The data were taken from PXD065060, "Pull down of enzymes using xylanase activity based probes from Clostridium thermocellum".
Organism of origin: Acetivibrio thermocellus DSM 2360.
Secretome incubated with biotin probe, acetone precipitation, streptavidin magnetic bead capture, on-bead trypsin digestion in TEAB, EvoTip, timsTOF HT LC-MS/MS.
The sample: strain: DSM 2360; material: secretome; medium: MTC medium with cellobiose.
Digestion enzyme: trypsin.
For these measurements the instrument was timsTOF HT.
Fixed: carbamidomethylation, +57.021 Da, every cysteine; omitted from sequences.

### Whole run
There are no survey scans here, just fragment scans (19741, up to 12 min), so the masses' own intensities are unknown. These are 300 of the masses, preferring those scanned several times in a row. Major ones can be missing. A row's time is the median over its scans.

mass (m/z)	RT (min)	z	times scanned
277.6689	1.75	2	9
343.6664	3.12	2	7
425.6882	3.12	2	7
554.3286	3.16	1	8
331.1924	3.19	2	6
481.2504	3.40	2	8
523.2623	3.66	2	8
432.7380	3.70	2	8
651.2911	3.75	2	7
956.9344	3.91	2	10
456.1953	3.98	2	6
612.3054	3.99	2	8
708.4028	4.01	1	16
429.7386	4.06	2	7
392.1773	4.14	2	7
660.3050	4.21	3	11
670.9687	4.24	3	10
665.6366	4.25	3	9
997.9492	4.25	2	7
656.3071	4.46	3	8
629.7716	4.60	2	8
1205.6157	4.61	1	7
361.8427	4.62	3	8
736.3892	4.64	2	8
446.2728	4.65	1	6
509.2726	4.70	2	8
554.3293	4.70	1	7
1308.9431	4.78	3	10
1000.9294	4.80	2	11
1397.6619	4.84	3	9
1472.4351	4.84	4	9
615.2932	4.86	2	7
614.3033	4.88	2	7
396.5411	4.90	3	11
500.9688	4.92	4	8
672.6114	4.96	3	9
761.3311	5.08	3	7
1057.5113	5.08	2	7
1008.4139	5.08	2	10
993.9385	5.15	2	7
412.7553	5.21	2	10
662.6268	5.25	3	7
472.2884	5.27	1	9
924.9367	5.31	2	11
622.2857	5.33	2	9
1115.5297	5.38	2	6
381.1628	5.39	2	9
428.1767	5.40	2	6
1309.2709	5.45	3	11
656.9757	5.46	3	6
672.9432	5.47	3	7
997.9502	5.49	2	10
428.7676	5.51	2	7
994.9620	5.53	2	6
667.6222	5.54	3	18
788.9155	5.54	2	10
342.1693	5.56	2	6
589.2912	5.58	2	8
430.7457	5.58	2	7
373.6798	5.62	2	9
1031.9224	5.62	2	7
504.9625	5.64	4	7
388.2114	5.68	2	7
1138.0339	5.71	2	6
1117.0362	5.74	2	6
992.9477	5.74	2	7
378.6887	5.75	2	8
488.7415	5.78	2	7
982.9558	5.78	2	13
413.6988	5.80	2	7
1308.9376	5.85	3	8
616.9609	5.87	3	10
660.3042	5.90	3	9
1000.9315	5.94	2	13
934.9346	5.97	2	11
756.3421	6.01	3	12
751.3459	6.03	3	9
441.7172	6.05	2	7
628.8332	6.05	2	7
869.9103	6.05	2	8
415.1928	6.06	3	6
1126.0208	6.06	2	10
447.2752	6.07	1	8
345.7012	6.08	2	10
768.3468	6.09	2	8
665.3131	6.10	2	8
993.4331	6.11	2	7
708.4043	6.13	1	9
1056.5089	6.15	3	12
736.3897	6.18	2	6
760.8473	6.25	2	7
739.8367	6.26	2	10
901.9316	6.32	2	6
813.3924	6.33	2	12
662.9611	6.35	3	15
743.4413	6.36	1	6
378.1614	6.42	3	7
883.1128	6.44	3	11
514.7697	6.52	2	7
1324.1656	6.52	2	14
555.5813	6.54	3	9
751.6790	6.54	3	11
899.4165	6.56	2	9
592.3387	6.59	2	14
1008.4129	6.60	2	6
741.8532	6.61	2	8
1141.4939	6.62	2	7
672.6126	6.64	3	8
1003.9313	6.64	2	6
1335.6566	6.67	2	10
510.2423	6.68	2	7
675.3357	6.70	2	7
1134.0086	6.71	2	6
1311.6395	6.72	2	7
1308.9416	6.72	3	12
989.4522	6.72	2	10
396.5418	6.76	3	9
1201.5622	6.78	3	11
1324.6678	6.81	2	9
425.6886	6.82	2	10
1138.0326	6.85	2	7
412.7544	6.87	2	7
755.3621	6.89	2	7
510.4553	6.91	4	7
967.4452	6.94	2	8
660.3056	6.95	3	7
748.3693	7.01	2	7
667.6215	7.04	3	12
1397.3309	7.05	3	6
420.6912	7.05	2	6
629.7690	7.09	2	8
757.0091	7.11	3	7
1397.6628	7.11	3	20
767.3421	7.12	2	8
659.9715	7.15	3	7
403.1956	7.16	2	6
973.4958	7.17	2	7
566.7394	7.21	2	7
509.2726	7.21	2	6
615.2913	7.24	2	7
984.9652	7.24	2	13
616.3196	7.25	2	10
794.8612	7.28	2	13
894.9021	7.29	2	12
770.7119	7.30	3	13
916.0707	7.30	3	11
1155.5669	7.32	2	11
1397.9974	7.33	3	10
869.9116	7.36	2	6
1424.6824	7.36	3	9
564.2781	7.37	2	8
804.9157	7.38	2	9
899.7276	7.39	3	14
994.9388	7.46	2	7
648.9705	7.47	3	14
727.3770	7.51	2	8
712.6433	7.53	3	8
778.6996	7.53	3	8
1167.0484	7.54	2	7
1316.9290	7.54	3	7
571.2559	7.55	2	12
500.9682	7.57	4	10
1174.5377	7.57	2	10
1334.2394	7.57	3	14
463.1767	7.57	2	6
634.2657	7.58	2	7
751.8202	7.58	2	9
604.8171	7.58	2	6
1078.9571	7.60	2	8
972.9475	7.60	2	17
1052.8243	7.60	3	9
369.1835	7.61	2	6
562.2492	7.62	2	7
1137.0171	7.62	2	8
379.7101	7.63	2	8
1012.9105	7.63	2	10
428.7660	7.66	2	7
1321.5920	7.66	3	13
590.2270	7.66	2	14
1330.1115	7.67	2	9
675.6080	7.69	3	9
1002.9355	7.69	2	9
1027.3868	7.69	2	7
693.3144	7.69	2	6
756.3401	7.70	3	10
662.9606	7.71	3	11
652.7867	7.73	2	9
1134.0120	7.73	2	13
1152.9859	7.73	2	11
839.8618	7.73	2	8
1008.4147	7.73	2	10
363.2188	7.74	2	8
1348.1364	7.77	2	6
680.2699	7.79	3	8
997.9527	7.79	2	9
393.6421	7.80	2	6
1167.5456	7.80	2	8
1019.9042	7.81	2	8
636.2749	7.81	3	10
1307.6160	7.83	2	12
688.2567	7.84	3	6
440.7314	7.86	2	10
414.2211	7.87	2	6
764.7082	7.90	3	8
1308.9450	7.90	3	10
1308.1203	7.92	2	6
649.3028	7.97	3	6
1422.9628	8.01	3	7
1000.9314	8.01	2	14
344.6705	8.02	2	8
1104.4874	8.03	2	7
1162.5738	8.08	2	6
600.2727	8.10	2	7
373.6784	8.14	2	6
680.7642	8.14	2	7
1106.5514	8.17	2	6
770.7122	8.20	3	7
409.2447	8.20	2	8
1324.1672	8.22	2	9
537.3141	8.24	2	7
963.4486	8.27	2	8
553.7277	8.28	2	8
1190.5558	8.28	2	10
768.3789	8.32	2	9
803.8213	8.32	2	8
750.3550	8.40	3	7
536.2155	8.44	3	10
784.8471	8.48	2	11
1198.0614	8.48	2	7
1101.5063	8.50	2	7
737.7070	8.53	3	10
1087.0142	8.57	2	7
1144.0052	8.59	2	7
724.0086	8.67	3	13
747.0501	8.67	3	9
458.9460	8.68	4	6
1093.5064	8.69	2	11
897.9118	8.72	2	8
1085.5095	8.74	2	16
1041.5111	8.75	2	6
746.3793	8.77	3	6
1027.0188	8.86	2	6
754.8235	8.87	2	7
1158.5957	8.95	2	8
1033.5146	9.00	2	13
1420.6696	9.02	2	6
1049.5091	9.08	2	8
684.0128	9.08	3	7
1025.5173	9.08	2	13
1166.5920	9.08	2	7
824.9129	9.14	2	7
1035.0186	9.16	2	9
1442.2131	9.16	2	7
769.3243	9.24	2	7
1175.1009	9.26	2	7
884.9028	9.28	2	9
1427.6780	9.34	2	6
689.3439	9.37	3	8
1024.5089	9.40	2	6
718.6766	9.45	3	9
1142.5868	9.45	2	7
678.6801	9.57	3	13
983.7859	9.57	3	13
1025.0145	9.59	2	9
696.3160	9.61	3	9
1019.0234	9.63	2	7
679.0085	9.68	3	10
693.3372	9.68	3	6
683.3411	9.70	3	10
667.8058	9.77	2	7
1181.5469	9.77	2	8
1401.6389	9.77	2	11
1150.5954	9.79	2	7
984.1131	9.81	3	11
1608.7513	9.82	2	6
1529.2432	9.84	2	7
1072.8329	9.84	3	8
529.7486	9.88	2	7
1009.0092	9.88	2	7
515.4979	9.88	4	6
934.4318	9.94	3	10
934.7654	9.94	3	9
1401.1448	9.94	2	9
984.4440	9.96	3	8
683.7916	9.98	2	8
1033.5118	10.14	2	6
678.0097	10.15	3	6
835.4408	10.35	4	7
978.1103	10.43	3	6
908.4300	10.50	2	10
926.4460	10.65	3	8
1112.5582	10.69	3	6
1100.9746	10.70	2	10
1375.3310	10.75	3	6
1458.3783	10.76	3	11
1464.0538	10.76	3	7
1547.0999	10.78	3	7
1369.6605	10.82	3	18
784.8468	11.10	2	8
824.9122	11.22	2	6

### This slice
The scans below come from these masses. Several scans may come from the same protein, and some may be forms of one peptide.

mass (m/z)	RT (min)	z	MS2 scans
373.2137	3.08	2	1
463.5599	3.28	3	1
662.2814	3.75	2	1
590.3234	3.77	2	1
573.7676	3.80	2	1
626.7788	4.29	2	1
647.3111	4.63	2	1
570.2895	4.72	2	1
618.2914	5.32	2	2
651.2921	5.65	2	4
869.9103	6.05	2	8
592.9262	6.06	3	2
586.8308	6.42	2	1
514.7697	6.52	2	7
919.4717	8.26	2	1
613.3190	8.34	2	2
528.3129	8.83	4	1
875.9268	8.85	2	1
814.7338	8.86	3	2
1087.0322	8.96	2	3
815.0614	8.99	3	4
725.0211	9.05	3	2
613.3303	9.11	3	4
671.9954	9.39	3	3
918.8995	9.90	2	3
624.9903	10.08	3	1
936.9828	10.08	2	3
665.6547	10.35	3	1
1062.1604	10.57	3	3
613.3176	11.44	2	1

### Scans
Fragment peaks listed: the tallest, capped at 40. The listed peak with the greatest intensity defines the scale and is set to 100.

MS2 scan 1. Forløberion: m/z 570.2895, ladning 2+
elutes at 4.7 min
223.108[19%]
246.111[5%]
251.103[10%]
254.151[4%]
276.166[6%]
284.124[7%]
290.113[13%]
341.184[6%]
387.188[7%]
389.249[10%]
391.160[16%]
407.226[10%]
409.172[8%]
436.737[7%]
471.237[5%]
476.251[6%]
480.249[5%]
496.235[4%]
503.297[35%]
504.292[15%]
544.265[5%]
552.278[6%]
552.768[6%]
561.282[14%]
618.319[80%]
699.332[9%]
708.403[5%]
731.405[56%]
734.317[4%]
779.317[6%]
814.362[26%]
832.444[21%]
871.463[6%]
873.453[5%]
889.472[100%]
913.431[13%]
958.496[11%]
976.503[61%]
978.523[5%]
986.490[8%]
Candidates, best first:
#1 YSGTIDNITR (0.99)
Protein: Uncharacterized protein (Cthe_1372, A3DF75)
Annotation: 889.472 [y8]; 618.319 [y5]; 976.503 [y9]; 731.405 [y6]; 503.297 [y4]; 832.444 [y7]; 223.108 [a2]; 391.160 [b4-H2O]; 561.282 [precursor-H2O(2+)]; 290.113 [b3-H2O]; 958.496 [y9-H2O]; 389.249 [y3]; 251.103 [b2]; 409.172 [b4]; 387.188 [int GTID]; 871.463 [y8-H2O]; 276.166 [y2]; 480.249 [y9-NH3(2+)]

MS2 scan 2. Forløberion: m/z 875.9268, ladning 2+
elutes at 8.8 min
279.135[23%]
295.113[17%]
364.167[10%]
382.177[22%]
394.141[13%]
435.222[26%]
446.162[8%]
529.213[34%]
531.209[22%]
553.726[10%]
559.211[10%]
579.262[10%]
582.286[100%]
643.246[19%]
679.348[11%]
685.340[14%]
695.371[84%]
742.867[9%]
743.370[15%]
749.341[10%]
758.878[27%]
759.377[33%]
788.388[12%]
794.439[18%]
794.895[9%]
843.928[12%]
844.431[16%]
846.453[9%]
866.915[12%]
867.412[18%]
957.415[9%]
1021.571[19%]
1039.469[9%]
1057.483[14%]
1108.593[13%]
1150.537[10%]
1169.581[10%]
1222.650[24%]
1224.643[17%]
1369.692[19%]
Candidates, best first:
#1 YAFM[Oxidation]GGSNLVIFNSSK (0.99)
Protein: Extracellular solute-binding protein family 1 (Cthe_1020, A3DE73)
Annotation: 582.286 [y5]; 695.371 [y6]; 529.213 [b4]; 759.377 [y14(2+) M+1]; 758.878 [y14(2+)]; 435.222 [y4]; 1222.650 [y12]; 382.177 [b3]; 1369.692 [y13]; 643.246 [b6]; 1021.571 [y9]; 794.439 [y7]; 867.412 [precursor-NH3(2+)]; 295.113 [int FM[Oxidation]]; 844.431 [precursor-CH4SO(2+) M+1]; 685.340 [y13(2+)]; 1108.593 [y10]; 843.928 [precursor-CH4SO(2+)]; 866.915 [precursor-H2O(2+)]; 364.167 [b3-H2O]; 1169.581 [b11]; 1039.469 [b10-NH3]; 957.415 [b9]

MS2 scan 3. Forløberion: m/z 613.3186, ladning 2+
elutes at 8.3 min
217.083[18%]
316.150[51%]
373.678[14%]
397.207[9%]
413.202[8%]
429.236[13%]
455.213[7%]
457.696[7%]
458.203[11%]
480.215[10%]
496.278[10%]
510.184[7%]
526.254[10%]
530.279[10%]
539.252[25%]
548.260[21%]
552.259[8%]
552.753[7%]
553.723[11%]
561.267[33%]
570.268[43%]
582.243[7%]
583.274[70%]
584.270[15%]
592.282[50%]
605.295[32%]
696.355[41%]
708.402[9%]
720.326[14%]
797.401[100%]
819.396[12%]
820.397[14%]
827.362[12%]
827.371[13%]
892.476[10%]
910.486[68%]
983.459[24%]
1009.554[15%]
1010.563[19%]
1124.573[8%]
Candidates, best first:
#1 TDVLTLGESYK (0.99)
Protein: Beta-xylanase (Cthe_1838, A3DGI0)
Annotation: 797.401 [y7]; 583.274 [y5]; 910.486 [y8]; 316.150 [b3]; 696.355 [y6]; 217.083 [b2]; 1009.554 [y9]; 429.236 [b4]; 526.254 [y4]; 496.278 [y9-H2O(2+)]; 892.476 [y8-H2O]; 530.279 [b5]; 397.207 [y3]; 1124.573 [y10]

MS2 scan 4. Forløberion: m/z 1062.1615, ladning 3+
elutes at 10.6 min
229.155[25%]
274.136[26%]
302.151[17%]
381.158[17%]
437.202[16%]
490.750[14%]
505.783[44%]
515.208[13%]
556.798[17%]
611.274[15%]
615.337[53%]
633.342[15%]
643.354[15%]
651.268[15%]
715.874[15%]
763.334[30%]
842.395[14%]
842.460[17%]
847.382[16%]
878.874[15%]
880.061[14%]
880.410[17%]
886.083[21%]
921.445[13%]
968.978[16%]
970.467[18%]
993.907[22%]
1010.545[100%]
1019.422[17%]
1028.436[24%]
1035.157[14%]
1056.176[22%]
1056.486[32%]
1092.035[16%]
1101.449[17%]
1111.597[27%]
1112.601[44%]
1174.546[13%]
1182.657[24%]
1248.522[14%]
Candidates, best first:
#1 NSPSPQDLM[Oxidation]DFYIDDFTATPANLPEIEK (0.90)
Protein: Beta-xylanase (Cthe_1838, A3DGI0)
Annotation: 1010.545 [y9]; 615.337 [y5]; 505.783 [y9(2+)]; 1056.486 [precursor-NH3(3+)]; 1111.597 [y10]; 1182.657 [y11]; 1056.176 [precursor-H2O(3+)]; 1101.449 [b10]; 842.460 [y7]; 968.978 [y17(2+)]; 611.274 [b6]; 715.874 [y13(2+)]; 633.342 [y12-H2O(2+)]; 1248.522 [b11]

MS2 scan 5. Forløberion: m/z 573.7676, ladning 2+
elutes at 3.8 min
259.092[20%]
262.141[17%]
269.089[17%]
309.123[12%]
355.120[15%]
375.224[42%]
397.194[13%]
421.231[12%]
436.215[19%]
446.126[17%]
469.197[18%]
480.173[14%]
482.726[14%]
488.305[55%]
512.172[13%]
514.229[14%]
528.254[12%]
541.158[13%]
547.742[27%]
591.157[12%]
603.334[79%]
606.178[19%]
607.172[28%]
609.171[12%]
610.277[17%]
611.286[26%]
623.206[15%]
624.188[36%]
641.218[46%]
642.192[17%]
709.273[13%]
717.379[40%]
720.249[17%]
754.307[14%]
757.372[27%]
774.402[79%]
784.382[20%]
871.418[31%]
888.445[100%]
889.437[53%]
Candidates, best first:
#1 EENGNDLIDK (0.99)
Protein: Extracellular solute-binding protein family 1 (Cthe_1020, A3DE73)
Annotation: 888.445 [y8]; 774.402 [y7]; 603.334 [y5]; 488.305 [y4]; 641.218 [b6-H2O]; 375.224 [y3]; 717.379 [y6]; 871.418 [y8-NH3]; 757.372 [y7-NH3]; 259.092 [b2]; 436.215 [y8-NH3(2+)]; 642.192 [b6-NH3]; 262.141 [y2]; 355.120 [b3-H2O]; 754.307 [b7-H2O]

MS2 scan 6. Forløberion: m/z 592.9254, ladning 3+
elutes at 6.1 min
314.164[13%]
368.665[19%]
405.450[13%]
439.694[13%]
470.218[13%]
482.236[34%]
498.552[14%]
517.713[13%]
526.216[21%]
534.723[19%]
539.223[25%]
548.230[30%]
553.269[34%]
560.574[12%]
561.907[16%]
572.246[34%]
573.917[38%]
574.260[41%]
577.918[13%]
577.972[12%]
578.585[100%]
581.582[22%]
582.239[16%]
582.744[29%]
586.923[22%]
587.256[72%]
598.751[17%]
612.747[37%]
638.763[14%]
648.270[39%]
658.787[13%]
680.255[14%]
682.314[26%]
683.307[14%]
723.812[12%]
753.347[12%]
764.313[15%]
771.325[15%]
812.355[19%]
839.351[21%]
Candidates, best first:
#1 GPETVELTTEEAYSGR, carrying a calcium ion in place of two protons (+37.947 Da) at an undetermined site (0.40)
#2 other (0.60)
Protein: Beta-xylanase (Cthe_1838, A3DGI0), if the peptide is right
Annotation: 587.256 [precursor-NH3(3+)]; 573.917 [y15(3+)]; 482.236 [y4]; 553.269 [y5]; 682.314 [y6]; 586.923 [precursor-H2O(3+)]; 764.313 [b7]; 498.552 [y13(3+)]; 638.763 [y11-NH3(2+)]

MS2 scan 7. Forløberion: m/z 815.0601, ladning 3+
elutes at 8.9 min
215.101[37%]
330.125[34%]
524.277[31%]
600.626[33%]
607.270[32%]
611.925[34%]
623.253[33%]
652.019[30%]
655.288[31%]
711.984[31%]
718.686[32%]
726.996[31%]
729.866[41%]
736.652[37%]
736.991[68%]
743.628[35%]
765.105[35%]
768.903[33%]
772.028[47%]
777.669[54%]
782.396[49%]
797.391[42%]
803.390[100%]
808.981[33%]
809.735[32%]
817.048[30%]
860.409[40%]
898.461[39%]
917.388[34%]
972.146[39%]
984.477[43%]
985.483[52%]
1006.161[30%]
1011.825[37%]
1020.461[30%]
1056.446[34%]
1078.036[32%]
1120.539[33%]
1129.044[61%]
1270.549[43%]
Candidates, best first:
#1 TSTWN[Deamidated]GPMVDKTDVLTLGESYK (0.55)
#2 other (0.45)
Protein: Beta-xylanase (Cthe_1838, A3DGI0), if the peptide is right
Annotation: 984.477 [y18(2+)]; 797.391 [y7]; 898.461 [y16(2+)]; 718.686 [y19(3+)]

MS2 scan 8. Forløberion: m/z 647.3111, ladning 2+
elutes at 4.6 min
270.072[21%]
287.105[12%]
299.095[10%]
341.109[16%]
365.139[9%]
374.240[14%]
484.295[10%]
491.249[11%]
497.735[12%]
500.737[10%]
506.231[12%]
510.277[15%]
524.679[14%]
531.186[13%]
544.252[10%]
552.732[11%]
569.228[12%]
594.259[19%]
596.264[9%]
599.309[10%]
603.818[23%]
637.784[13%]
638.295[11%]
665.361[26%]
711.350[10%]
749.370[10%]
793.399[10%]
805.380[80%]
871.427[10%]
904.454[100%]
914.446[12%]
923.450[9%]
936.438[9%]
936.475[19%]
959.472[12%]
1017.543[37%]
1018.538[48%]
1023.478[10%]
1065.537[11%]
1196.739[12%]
Candidates, best first:
#1 NDGAGDVYQNIK (0.80)
#2 other (0.20)
Protein: Beta-xylanase (Cthe_1838, A3DGI0), if the peptide is right
Annotation: 665.361 [y5]; 270.072 [b3-NH3]; 936.475 [y8]; 341.109 [b4-NH3]; 374.240 [y3]; 638.295 [precursor-H2O(2+)]

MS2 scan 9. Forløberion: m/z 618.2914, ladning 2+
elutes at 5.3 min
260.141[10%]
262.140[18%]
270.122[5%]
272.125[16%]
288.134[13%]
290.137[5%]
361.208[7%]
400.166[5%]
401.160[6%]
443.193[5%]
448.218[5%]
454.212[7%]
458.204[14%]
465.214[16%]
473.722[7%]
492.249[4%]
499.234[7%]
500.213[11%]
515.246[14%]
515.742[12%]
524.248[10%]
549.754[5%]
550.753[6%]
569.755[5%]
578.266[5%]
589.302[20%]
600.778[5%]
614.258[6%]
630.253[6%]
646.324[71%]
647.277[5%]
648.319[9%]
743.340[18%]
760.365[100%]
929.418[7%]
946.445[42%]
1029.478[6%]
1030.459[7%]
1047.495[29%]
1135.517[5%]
Candidates, best first:
#1 TSTWNGPMVDK (0.99)
Protein: Beta-xylanase (Cthe_1838, A3DGI0)
Annotation: 760.365 [y7]; 646.324 [y6]; 946.445 [y8]; 1047.495 [y9]; 589.302 [y5]; 743.340 [y7-NH3]; 262.140 [y2]; 272.125 [b3-H2O]; 465.214 [y8-NH3(2+)]; 458.204 [b4-H2O]; 515.246 [y9-H2O(2+)]; 288.134 [int TW]; 515.742 [y9-NH3(2+)]; 260.141 [int TW-CO]; 524.248 [y9(2+)]; 473.722 [y8(2+)]; 929.418 [y8-NH3]; 1030.459 [y9-NH3]; 361.208 [y3]; 630.253 [b6-NH3]; 1029.478 [y9-H2O]; 270.122 [int TW-H2O]; 647.277 [b6]; 443.193 [int PMVD]; 290.137 [b3]; 400.166 [int NGPM]; 492.249 [y4]

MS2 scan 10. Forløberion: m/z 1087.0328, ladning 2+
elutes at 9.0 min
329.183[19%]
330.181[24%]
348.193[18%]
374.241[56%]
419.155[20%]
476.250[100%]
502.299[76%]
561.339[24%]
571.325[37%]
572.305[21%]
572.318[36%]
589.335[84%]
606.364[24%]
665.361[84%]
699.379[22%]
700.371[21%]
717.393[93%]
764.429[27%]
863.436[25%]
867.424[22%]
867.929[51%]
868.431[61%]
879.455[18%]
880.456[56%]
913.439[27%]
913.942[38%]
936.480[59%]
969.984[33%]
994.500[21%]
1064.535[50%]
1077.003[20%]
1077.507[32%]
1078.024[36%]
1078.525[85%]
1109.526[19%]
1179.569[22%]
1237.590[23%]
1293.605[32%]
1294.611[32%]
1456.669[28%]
Candidates, best first:
#1 FSLQLQYNDGAGDVYQNIK (0.99)
Protein: Beta-xylanase (Cthe_1838, A3DGI0)
Annotation: 476.250 [b4]; 717.393 [b6]; 1078.525 [precursor-NH3(2+)]; 589.335 [b5]; 665.361 [y5]; 502.299 [y4]; 936.480 [y8]; 374.241 [y3]; 880.456 [b7]; 1064.535 [y10]; 913.942 [y16(2+) M+1]; 571.325 [b5-H2O]; 1078.024 [precursor-H2O(2+)]; 969.984 [y17(2+)]; 1294.611 [b12]; 1293.605 [y12]; 1456.669 [y13]; 913.439 [y16(2+)]; 764.429 [y6]; 863.436 [b7-NH3]; 330.181 [b3-H2O]; 561.339 [a5]; 1237.590 [b11]; 699.379 [b6-H2O]; 1179.569 [y11]; 700.371 [b6-NH3]; 572.305 [b5-NH3]; 994.500 [b8]; 1109.526 [b9]; 329.183 [int SLQ]; 348.193 [b3]; 879.455 [y7]

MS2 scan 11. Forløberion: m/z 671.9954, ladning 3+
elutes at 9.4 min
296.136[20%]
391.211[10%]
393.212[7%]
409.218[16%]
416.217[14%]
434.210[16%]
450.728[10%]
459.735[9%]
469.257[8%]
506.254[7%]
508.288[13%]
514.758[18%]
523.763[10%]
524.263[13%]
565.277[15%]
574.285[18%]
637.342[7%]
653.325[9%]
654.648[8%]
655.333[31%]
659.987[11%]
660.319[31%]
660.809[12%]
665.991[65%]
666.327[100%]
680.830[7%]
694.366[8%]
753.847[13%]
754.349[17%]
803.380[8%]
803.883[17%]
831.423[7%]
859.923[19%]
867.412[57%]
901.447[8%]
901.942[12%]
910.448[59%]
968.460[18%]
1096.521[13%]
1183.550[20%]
Candidates, best first:
#1 GHTLVWHSQTPDWFFR (0.99)
Protein: Beta-xylanase (Cthe_1838, A3DGI0)
Annotation: 666.327 [precursor-H2O(3+) M+1]; 665.991 [precursor-H2O(3+)]; 910.448 [y14(2+)]; 867.412 [y6]; 655.333 [y4]; 296.136 [b3]; 1183.550 [y9]; 859.923 [y13(2+)]; 574.285 [b10(2+)]; 968.460 [y7]; 514.758 [b9-H2O(2+)]; 754.349 [y11(2+) M+1]; 409.218 [b4]; 434.210 [y6(2+)]; 565.277 [b10-H2O(2+)]; 416.217 [b7(2+)]; 753.847 [y11(2+)]; 1096.521 [y8]; 508.288 [b5]; 660.809 [y10(2+)]; 901.942 [y14-NH3(2+)]; 523.763 [b9(2+)]; 391.211 [b4-H2O]; 450.728 [b8-H2O(2+)]; 459.735 [b8(2+)]; 901.447 [y14-H2O(2+)]; 469.257 [y3]; 694.366 [b6]; 803.380 [y12(2+)]; 831.423 [b7]

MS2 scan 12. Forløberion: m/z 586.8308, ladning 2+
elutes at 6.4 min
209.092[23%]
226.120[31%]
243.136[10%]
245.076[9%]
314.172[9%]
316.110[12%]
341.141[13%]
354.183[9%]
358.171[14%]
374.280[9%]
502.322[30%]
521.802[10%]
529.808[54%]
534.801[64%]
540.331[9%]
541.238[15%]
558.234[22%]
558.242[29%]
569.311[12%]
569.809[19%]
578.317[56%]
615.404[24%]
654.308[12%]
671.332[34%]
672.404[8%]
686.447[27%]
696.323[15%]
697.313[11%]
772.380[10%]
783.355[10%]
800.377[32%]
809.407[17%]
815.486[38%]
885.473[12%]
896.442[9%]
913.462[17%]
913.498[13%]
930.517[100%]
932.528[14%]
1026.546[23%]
Candidates, best first: unknown

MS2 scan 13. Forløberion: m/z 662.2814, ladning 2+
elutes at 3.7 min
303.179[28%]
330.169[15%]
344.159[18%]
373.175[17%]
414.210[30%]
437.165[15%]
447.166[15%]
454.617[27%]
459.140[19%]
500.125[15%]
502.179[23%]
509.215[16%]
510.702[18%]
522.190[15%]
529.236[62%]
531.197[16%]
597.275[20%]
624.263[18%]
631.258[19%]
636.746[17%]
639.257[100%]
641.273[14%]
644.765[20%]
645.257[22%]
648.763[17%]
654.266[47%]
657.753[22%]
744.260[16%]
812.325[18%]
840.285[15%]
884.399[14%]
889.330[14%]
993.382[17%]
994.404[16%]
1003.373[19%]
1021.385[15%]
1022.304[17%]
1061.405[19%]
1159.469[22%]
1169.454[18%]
Candidates, best first: no confident match

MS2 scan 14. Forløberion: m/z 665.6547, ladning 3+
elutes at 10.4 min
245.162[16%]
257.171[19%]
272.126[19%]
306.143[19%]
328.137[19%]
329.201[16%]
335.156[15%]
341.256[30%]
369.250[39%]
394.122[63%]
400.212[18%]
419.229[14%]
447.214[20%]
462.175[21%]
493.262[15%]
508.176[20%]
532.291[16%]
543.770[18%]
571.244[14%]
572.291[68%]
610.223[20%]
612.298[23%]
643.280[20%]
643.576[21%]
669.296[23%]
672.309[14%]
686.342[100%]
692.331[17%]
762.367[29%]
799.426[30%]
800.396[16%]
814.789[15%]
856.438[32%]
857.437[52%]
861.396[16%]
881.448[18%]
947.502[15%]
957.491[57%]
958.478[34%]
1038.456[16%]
Candidates, best first:
#1 AALIYDDFETGLNGWGPR (0.90)
Protein: Beta-xylanase (Cthe_1838, A3DGI0)
Annotation: 686.342 [y6]; 572.291 [y5]; 394.122 [int YDD]; 957.491 [y9]; 369.250 [b4]; 856.438 [y8]; 341.256 [a4]; 799.426 [y7]; 762.367 [b7]; 400.212 [y7(2+)]; 543.770 [y10(2+)]; 861.396 [y15-H2O(2+)]; 335.156 [y6-NH3(2+)]

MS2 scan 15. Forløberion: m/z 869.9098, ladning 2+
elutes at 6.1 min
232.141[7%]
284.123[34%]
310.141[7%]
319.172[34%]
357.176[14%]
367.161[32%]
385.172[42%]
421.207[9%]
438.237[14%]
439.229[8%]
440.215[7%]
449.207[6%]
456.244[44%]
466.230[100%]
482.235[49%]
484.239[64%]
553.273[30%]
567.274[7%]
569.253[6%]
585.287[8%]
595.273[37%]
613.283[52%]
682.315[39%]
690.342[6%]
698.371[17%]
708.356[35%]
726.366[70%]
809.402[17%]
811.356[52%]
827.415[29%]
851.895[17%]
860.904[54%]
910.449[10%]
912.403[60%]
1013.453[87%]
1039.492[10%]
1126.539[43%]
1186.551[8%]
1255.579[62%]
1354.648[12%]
Candidates, best first:
#1 GPETVELTTEEAYSGR (0.99)
Protein: Beta-xylanase (Cthe_1838, A3DGI0)
Annotation: 466.230 [b5-H2O]; 1013.453 [y9]; 726.366 [b7]; 484.239 [b5]; 1255.579 [y11]; 912.403 [y8]; 860.904 [precursor-H2O(2+)]; 613.283 [b6]; 811.356 [y7]; 482.235 [y4]; 456.244 [a5]; 1126.539 [y10]; 385.172 [b4]; 682.315 [y6]; 595.273 [b6-H2O]; 708.356 [b7-H2O]; 319.172 [y3]; 284.123 [b3]; 367.161 [b4-H2O]; 553.273 [y5]; 827.415 [b8]; 698.371 [a7]; 809.402 [b8-H2O]; 357.176 [a4]; 1354.648 [y12]; 910.449 [b9-H2O]; 1039.492 [b10-H2O]; 585.287 [a6]; 1186.551 [b11]; 232.141 [y2]

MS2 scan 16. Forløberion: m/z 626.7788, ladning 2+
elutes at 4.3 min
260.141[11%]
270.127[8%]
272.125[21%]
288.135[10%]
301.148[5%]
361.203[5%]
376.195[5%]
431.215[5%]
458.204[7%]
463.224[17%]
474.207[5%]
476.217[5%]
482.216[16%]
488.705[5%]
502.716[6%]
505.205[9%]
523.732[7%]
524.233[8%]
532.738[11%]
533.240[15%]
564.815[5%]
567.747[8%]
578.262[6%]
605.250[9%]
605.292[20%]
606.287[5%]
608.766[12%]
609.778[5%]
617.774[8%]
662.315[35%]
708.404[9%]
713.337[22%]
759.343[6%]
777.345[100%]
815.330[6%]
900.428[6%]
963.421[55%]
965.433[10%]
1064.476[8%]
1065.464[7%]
Relative to scan 9, this peptide measures about 16.97 Da heavier. Recurring here: scan 9's y3. Shifted by that mass, divided by the ion's charge: that scan's y7 to 777.345, y8 to 963.421, y8(2+) to 482.216, y9 to 1064.476, y9(2+) to 532.738.
Candidates, best first:
#1 TSTWN[Deamidated]GPM[Oxidation]VDK (0.95)
#2 TSTWN[Deamidated]GP[Oxidation]MVDK (0.05)
Protein: Beta-xylanase (Cthe_1838, A3DGI0)
Annotation, assuming the first: 777.345 [y7]; 963.421 [y8]; 662.315 [y6]; 272.125 [b3-H2O]; 605.292 [y5]; 482.216 [y8(2+)]; 533.240 [y9(2+) M+1]; 260.141 [int TW-CO]; 532.738 [y9(2+)]; 288.135 [int TW]; 567.747 [y10-NH3(2+)]; 617.774 [precursor-H2O(2+)]; 524.233 [y9-NH3(2+)]; 1064.476 [y9]; 458.204 [b4-H2O]; 523.732 [y9-H2O(2+)]; 759.343 [y7-H2O]; 361.203 [y3]; 476.217 [b4]

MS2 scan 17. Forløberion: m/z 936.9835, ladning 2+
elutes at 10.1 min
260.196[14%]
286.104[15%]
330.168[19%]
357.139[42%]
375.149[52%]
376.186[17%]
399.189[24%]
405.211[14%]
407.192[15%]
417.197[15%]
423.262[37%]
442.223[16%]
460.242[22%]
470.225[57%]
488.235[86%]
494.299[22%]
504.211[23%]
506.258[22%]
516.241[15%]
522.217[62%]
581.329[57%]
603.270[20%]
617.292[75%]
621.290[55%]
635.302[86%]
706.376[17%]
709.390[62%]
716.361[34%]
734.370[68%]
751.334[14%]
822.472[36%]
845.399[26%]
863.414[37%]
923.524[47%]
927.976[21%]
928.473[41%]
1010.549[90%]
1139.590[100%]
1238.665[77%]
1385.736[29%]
Candidates, best first:
#1 IDTSAFVESTLQSAYIK (0.99)
Protein: Extracellular solute-binding protein family 1 (Cthe_1020, A3DE73)
Annotation: 1139.590 [y10]; 1010.549 [y9]; 488.235 [b5]; 635.302 [b6]; 1238.665 [y11]; 617.292 [b6-H2O]; 734.370 [b7]; 709.390 [y6]; 470.225 [b5-H2O]; 581.329 [y5]; 375.149 [int DTSA]; 923.524 [y8]; 928.473 [precursor-NH3(2+)]; 863.414 [b8]; 423.262 [y3]; 822.472 [y7]; 716.361 [b7-H2O]; 1385.736 [y12]; 845.399 [b8-H2O]; 399.189 [b4-H2O]; 460.242 [a5]; 494.299 [y4]; 927.976 [precursor-H2O(2+)]; 330.168 [b3]; 706.376 [a7]; 376.186 [int FVE]; 417.197 [b4]; 407.192 [int TSAF]; 260.196 [y2]; 405.211 [int SAFV]

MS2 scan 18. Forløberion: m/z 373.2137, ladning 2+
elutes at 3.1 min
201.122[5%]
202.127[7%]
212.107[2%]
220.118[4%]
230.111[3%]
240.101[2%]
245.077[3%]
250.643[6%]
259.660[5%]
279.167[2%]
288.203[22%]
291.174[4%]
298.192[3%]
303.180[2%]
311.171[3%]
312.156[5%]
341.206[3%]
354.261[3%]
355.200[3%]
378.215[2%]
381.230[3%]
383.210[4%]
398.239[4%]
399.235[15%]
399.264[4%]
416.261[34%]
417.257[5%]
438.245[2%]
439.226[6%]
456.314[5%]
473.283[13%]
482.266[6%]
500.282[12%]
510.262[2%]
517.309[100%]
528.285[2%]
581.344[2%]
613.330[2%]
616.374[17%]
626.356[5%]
Candidates, best first: unidentified

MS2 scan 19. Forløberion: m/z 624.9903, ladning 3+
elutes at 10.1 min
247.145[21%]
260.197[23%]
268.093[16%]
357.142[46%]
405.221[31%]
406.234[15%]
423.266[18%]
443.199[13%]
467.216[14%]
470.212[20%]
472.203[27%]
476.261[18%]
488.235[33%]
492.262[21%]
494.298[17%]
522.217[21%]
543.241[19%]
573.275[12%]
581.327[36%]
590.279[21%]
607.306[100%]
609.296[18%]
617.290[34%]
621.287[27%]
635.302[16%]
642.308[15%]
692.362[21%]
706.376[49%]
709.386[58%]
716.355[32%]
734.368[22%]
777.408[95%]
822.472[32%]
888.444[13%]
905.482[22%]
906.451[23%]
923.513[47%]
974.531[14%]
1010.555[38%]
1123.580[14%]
The same neutral mass as scan 17, in a different charge state and at about the same time. Shared peaks include that scan's y2, y3, y4, y5, y6, y7, y8 and y9.
Candidates, best first:
#1 IDTSAFVESTLQSAYIK (0.99)
Protein: Extracellular solute-binding protein family 1 (Cthe_1020, A3DE73)
Annotation: 607.306 [a6]; 709.386 [y6]; 706.376 [a7]; 923.513 [y8]; 1010.555 [y9]; 581.327 [y5]; 617.290 [b6-H2O]; 488.235 [b5]; 716.355 [b7-H2O]; 822.472 [y7]; 260.197 [y2]; 734.368 [b7]; 692.362 [y6-NH3]; 423.266 [y3]; 494.298 [y4]; 635.302 [b6]; 406.234 [y3-NH3]

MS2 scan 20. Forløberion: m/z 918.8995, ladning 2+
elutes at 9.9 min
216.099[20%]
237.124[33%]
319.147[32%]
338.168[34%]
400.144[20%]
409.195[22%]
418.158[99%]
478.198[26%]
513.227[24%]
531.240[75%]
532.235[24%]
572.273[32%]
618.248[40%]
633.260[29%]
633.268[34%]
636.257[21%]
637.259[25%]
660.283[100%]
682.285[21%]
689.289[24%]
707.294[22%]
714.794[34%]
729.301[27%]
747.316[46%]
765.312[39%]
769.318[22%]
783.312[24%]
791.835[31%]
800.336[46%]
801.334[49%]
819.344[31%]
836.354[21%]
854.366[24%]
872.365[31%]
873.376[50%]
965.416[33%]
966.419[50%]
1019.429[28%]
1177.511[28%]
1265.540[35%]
Candidates, best first:
#1 NTSDIESAFGDGAYATAF (0.99)
Protein: Extracellular solute-binding protein family 1 (Cthe_1020, A3DE73)
Annotation: 660.283 [b6]; 418.158 [b4]; 531.240 [b5]; 801.334 [b8-NH3]; 800.336 [b8-H2O]; 747.316 [b7]; 1265.540 [b13]; 338.168 [y3]; 237.124 [y2]; 965.416 [b9]; 572.273 [y5]; 872.365 [y9]; 1177.511 [y12]; 1019.429 [y10]; 729.301 [b7-H2O]; 854.366 [y9-H2O]; 513.227 [b5-H2O]; 216.099 [b2]; 400.144 [b4-H2O]

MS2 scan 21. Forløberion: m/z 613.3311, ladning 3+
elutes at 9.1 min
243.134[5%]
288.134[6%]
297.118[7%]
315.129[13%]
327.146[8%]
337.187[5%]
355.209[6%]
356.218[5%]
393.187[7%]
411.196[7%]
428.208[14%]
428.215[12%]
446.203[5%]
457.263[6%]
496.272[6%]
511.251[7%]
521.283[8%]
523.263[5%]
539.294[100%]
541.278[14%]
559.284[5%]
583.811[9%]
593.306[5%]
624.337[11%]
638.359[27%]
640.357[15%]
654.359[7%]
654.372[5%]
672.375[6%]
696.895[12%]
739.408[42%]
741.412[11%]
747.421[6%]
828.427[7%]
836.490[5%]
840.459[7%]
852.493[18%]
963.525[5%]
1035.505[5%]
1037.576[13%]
Candidates, best first:
#1 GTWTLLEGQLTVPSHAK (0.99)
Protein: Beta-xylanase (Cthe_1838, A3DGI0)
Annotation: 539.294 [y5]; 739.408 [y7]; 638.359 [y6]; 852.493 [y8]; 640.357 [y12(2+)]; 541.278 [b5-H2O]; 1037.576 [y10]; 315.129 [int EGQ]; 696.895 [y13(2+)]; 428.215 [int LEGQ]; 583.811 [y11(2+)]; 521.283 [y5-H2O]; 327.146 [b3-H2O]; 840.459 [y15(2+)]; 393.187 [int PSHA]; 297.118 [int EGQ-H2O]; 654.359 [b6-H2O]; 672.375 [b6]; 747.421 [y14(2+)]; 355.209 [y3]; 457.263 [int TLLE]; 288.134 [int TW]; 559.284 [b5]; 243.134 [int LE]; 963.525 [y9-NH3]; 446.203 [b4]; 356.218 [int LLE]

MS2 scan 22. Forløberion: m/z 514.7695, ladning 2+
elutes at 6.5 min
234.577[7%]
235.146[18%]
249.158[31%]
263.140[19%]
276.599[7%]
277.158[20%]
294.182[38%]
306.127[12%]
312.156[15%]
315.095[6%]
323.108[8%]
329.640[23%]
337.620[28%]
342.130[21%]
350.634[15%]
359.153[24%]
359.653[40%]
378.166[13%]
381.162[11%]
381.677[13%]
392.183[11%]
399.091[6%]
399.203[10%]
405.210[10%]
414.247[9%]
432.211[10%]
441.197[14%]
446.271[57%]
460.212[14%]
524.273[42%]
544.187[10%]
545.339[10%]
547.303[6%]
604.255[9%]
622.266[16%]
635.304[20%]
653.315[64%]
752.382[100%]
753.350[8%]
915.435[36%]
Candidates, best first:
#1 IYVETEFK (0.99)
Protein: Beta-xylanase (Cthe_1838, A3DGI0)
Annotation: 752.382 [y6]; 653.315 [y5]; 524.273 [y4]; 294.182 [y2]; 249.158 [a2]; 635.304 [y5-H2O]; 277.158 [b2]; 263.140 [int YV]; 235.146 [int YV-CO]; 378.166 [int TEF]; 392.183 [int YVE]; 405.210 [y3-H2O]

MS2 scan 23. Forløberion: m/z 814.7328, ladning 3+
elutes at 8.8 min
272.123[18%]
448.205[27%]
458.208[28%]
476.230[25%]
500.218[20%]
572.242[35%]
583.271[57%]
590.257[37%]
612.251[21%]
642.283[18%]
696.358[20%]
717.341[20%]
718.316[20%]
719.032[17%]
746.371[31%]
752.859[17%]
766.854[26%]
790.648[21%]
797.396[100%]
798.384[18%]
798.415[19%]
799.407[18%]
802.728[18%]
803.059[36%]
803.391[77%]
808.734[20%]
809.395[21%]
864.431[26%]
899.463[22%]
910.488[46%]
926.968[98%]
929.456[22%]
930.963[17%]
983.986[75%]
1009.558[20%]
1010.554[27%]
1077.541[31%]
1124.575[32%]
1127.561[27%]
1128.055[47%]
Relative to scan 3, the neutral mass is about 1216.55 Da heavier. Shared peaks include scan 3's y5, y6, y7, y8, y9 and y10.
Candidates, best first:
#1 TSTWNGPMVDKTDVLTLGESYK (0.90)
Protein: Beta-xylanase (Cthe_1838, A3DGI0)
Annotation: 797.396 [y7]; 926.968 [y17(2+)]; 983.986 [y18(2+)]; 583.271 [y5]; 1128.055 [y20(2+) M+1]; 910.488 [y8]; 590.257 [b5]; 572.242 [b5-H2O]; 1124.575 [y10]; 458.208 [b4-H2O]; 1127.561 [y20(2+)]; 766.854 [b14(2+)]; 696.358 [y6]; 808.734 [precursor-H2O(3+)]; 1009.558 [y9]; 272.123 [b3-H2O]

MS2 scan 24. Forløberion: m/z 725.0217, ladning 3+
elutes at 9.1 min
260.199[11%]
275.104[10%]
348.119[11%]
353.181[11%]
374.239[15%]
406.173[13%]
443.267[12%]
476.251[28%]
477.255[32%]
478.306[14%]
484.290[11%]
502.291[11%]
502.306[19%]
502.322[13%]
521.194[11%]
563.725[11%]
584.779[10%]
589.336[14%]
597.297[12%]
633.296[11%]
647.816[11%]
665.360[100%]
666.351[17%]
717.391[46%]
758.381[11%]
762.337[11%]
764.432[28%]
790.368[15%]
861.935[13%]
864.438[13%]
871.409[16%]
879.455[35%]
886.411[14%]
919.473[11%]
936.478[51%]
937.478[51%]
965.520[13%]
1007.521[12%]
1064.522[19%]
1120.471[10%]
The same neutral mass as scan 10, in a different charge state and at about the same time. The peaks in common include scan 10's b6, y3, y4, y5, y6, y7, y8 and y10.
Candidates, best first:
#1 FSLQLQYNDGAGDVYQNIK (0.99)
Protein: Beta-xylanase (Cthe_1838, A3DGI0)
Annotation: 665.360 [y5]; 937.478 [y8 M+1]; 936.478 [y8]; 717.391 [b6]; 879.455 [y7]; 476.251 [b4]; 764.432 [y6]; 1064.522 [y10]; 374.239 [y3]; 589.336 [b5]; 406.173 [int QYN]; 1007.521 [y9]; 484.290 [y4-H2O]; 260.199 [y2]; 502.291 [y4]

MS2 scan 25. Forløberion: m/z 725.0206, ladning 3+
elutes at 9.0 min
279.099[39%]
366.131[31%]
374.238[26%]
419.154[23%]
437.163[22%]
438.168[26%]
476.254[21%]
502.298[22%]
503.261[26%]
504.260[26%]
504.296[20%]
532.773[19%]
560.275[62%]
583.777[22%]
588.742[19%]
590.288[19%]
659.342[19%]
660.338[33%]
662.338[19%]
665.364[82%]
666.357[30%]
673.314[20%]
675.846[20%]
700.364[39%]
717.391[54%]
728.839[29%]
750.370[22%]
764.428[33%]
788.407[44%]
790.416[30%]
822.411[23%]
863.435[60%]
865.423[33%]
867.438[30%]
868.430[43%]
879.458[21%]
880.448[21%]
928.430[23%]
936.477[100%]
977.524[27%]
Same precursor as scan 24 and at about the same time. The peaks in common include scan 24's b4, b6, y3, y4, y5, y6, y7 and y8.
Candidates, best first:
#1 FSLQLQYNDGAGDVYQNIK (0.99)
Protein: Beta-xylanase (Cthe_1838, A3DGI0)
Annotation: 936.477 [y8]; 665.364 [y5]; 863.435 [b7-NH3]; 717.391 [b6]; 700.364 [b6-NH3]; 764.428 [y6]; 728.839 [y13(2+)]; 374.238 [y3]; 504.260 [y9(2+)]; 502.298 [y4]; 880.448 [b7]; 879.458 [y7]; 476.254 [b4]; 590.288 [y11(2+)]; 532.773 [y10(2+)]

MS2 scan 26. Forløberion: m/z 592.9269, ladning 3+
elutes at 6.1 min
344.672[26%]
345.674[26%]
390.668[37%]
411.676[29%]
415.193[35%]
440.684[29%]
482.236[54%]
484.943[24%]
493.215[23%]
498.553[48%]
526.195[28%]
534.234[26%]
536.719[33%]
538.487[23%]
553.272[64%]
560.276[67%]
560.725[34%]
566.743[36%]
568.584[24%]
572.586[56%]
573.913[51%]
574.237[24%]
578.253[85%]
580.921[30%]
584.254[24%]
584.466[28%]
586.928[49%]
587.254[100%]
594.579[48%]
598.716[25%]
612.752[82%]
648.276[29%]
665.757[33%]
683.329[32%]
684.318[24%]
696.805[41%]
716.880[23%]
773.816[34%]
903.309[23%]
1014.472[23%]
Candidates, best first:
#1 GPETVELTTEEAYSGR with a calcium ion in place of two protons (+37.947 Da) (unlocalised) (0.40)
#2 other (0.60)
Protein: Beta-xylanase (Cthe_1838, A3DGI0), if the peptide is right
Annotation: 587.254 [precursor-NH3(3+)]; 553.272 [y5]; 482.236 [y4]; 586.928 [precursor-H2O(3+)]; 498.553 [y13(3+)]; 696.805 [y12(2+)]; 526.195 [y9(2+)]; 574.237 [y10-NH3(2+)]

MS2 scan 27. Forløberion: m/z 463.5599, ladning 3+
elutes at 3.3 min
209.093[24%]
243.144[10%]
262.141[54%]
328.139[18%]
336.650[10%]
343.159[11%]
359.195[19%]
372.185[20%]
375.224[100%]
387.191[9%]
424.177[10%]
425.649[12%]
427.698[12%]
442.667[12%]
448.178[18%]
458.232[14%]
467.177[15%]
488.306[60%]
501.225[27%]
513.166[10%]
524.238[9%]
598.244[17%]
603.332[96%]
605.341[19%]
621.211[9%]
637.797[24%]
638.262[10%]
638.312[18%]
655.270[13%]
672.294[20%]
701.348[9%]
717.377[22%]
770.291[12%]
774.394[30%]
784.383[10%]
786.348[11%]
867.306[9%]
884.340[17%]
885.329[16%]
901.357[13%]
Relative to scan 5, the neutral mass is about 242.14 Da heavier. The peaks in common include that scan's y2, y3, y4, y5, y6 and y7. Moved by the same mass: scan 5's b2 to 501.225 (b4 here).
Candidates, best first:
#1 NKEENGNDLIDK (0.99)
Protein: Extracellular solute-binding protein family 1 (Cthe_1020, A3DE73)
Annotation: 375.224 [y3]; 603.332 [y5]; 488.306 [y4]; 262.141 [y2]; 774.394 [y7]; 501.225 [b4]; 717.377 [y6]; 372.185 [b3]; 672.294 [b6]; 359.195 [y6(2+)]; 328.139 [b6-NH3(2+)]; 884.340 [b8-NH3]; 598.244 [b5-NH3]; 655.270 [b6-NH3]; 901.357 [b8]; 442.667 [b8-NH3(2+)]; 786.348 [b7]; 343.159 [int NDL]; 336.650 [b6(2+)]; 243.144 [b2]

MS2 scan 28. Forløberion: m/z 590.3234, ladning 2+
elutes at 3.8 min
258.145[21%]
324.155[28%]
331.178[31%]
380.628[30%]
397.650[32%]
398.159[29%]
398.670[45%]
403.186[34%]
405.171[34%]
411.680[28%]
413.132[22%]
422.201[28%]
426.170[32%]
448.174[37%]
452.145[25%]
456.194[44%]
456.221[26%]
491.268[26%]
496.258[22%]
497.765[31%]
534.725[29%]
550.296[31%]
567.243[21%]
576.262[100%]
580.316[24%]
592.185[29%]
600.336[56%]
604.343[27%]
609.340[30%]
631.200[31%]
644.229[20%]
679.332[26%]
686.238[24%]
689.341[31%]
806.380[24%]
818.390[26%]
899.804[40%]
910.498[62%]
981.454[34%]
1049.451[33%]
Candidates, best first:
#1 TPAPVNPEVQK (0.90)
Protein: Conserved carboxylase region (Cthe_0701, A3DDA7)
Annotation: 910.498 [y8]; 600.336 [y5]; 491.268 [y9(2+)]; 580.316 [b6]; 258.145 [y2-NH3]

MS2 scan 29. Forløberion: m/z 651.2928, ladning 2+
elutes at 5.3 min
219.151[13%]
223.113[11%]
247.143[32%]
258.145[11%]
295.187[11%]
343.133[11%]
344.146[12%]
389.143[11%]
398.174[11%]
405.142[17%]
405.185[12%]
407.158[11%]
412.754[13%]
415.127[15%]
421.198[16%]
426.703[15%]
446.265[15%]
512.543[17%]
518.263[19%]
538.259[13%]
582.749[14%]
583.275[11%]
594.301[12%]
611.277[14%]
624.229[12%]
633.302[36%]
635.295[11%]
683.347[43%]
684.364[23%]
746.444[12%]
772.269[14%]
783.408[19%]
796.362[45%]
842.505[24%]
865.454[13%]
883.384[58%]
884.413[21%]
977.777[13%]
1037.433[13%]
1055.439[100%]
Candidates, best first:
#1 FVGDSYSNEQR (0.90)
Protein: Beta-xylanase (Cthe_1838, A3DGI0)
Annotation: 1055.439 [y9]; 883.384 [y7]; 796.362 [y6]; 633.302 [y5]; 247.143 [b2]; 1037.433 [y9-H2O]; 219.151 [a2]

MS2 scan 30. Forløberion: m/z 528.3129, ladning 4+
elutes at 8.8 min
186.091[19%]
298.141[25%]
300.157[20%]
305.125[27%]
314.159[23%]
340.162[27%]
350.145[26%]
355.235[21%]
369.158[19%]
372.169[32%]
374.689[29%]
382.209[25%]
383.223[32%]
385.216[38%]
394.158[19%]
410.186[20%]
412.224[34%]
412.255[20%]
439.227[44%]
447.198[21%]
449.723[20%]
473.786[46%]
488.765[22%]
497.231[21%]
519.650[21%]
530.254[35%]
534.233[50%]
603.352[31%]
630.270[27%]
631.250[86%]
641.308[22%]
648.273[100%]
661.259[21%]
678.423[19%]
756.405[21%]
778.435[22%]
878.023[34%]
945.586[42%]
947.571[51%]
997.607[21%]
Candidates, best first:
#1 VGGAATVAELAPKPAKELFLK (0.60)
#2 other (0.40)
Protein: Beta-xylanase (Cthe_1838, A3DGI0), if the peptide is right
Annotation: 439.227 [b6-H2O]; 945.586 [y8]; 878.023 [y16(2+)]

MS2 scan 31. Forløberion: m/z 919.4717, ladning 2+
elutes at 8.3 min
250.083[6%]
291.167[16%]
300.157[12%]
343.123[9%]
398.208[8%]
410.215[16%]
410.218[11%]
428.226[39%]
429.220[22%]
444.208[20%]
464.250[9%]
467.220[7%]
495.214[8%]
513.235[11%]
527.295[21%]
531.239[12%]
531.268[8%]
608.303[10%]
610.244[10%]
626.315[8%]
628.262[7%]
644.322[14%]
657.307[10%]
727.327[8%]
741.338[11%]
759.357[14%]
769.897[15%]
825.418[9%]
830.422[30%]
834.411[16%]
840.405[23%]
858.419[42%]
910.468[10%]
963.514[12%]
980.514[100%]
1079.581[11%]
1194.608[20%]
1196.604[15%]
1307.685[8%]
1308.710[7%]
Candidates, best first:
#1 IDASSGIISEYIPDTTR (0.60)
#2 other (0.40)
Protein: Ricin B lectin (Cthe_0661, A3DD67), if the peptide is right
Annotation: 1194.608 [y10]; 769.897 [y14(2+)]; 644.322 [b7]; 300.157 [b3]; 531.239 [b6]; 513.235 [b6-H2O]; 910.468 [precursor-H2O(2+)]; 1307.685 [y11]; 626.315 [b7-H2O]

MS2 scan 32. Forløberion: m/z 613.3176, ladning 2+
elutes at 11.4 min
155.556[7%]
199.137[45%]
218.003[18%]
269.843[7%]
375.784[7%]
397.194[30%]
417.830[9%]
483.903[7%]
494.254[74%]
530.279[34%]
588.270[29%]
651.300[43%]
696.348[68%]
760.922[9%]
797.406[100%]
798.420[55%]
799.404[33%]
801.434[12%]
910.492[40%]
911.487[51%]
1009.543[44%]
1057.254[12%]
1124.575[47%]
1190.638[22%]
Same precursor as scan 3, but 3 min later. Shared peaks include scan 3's b5, y6, y7, y8, y9 and y10.
Candidates, best first:
#1 TDVLTLGESYK (0.99)
Protein: Beta-xylanase (Cthe_1838, A3DGI0)
Annotation: 797.406 [y7]; 696.348 [y6]; 1124.575 [y10]; 1009.543 [y9]; 910.492 [y8]; 530.279 [b5]

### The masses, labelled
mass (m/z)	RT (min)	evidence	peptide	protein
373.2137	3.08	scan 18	no label	-
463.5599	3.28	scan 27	NKEENGNDLIDK	Extracellular solute-binding protein family 1 (A3DE73)
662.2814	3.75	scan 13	no label	-
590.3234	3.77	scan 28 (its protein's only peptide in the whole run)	TPAPVNPEVQK	Conserved carboxylase region (A3DDA7) (rests on one peptide)
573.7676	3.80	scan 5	EENGNDLIDK	Extracellular solute-binding protein family 1 (A3DE73)
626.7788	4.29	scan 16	TSTWN[Deamidated]GPM[Oxidation]VDK (site uncertain)	Beta-xylanase (A3DGI0)
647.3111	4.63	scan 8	NDGAGDVYQNIK (uncertain)	Beta-xylanase (A3DGI0), if the peptide is right
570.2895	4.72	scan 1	YSGTIDNITR	Uncharacterized protein (A3DF75)
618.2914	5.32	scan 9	TSTWNGPMVDK	Beta-xylanase (A3DGI0)
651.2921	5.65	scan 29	FVGDSYSNEQR	Beta-xylanase (A3DGI0)
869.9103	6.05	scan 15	GPETVELTTEEAYSGR	Beta-xylanase (A3DGI0)
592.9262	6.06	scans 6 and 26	GPETVELTTEEAYSGR with a calcium ion in place of two protons (+37.947 Da); the site is not settled (only a guess)	Beta-xylanase (A3DGI0), if the peptide is right
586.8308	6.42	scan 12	no label	-
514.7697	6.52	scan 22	IYVETEFK	Beta-xylanase (A3DGI0)
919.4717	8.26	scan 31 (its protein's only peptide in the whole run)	IDASSGIISEYIPDTTR (uncertain)	Ricin B lectin (A3DD67), if the peptide is right (rests on one peptide)
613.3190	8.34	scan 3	TDVLTLGESYK	Beta-xylanase (A3DGI0)
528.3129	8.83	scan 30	VGGAATVAELAPKPAKELFLK (uncertain)	Beta-xylanase (A3DGI0), if the peptide is right
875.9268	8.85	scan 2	YAFM[Oxidation]GGSNLVIFNSSK	Extracellular solute-binding protein family 1 (A3DE73)
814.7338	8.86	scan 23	TSTWNGPMVDKTDVLTLGESYK	Beta-xylanase (A3DGI0)
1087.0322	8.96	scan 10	FSLQLQYNDGAGDVYQNIK	Beta-xylanase (A3DGI0)
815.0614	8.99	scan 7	TSTWN[Deamidated]GPMVDKTDVLTLGESYK (uncertain)	Beta-xylanase (A3DGI0), if the peptide is right
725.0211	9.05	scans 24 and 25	FSLQLQYNDGAGDVYQNIK	Beta-xylanase (A3DGI0)
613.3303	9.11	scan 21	GTWTLLEGQLTVPSHAK	Beta-xylanase (A3DGI0)
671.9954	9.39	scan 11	GHTLVWHSQTPDWFFR	Beta-xylanase (A3DGI0)
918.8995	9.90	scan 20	NTSDIESAFGDGAYATAF	Extracellular solute-binding protein family 1 (A3DE73)
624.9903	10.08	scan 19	IDTSAFVESTLQSAYIK	Extracellular solute-binding protein family 1 (A3DE73)
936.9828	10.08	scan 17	IDTSAFVESTLQSAYIK	Extracellular solute-binding protein family 1 (A3DE73)
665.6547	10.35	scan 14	AALIYDDFETGLNGWGPR	Beta-xylanase (A3DGI0)
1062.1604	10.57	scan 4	NSPSPQDLM[Oxidation]DFYIDDFTATPANLPEIEK	Beta-xylanase (A3DGI0)
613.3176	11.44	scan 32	TDVLTLGESYK	Beta-xylanase (A3DGI0)

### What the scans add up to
- Scans 2, 5, 17, 19, 20 and 27: 5 peptides of Extracellular solute-binding protein family 1 (Cthe_1020, A3DE73). These scans cover residues 134-150, 275-292, 304-315 and 329-344 of its 459 residues.
- Scans 3, 4, 9, 10, 11, 14, 15, 16, 21, 22, 23, 24, 25, 29 and 32: 11 peptides of Beta-xylanase (Cthe_1838, A3DGI0). These scans cover residues 33-66, 75-96, 103-132, 139-155, 159-194 and 288-303 of its 619 residues. Scans 6, 7, 8, 26 and 30 may belong here too.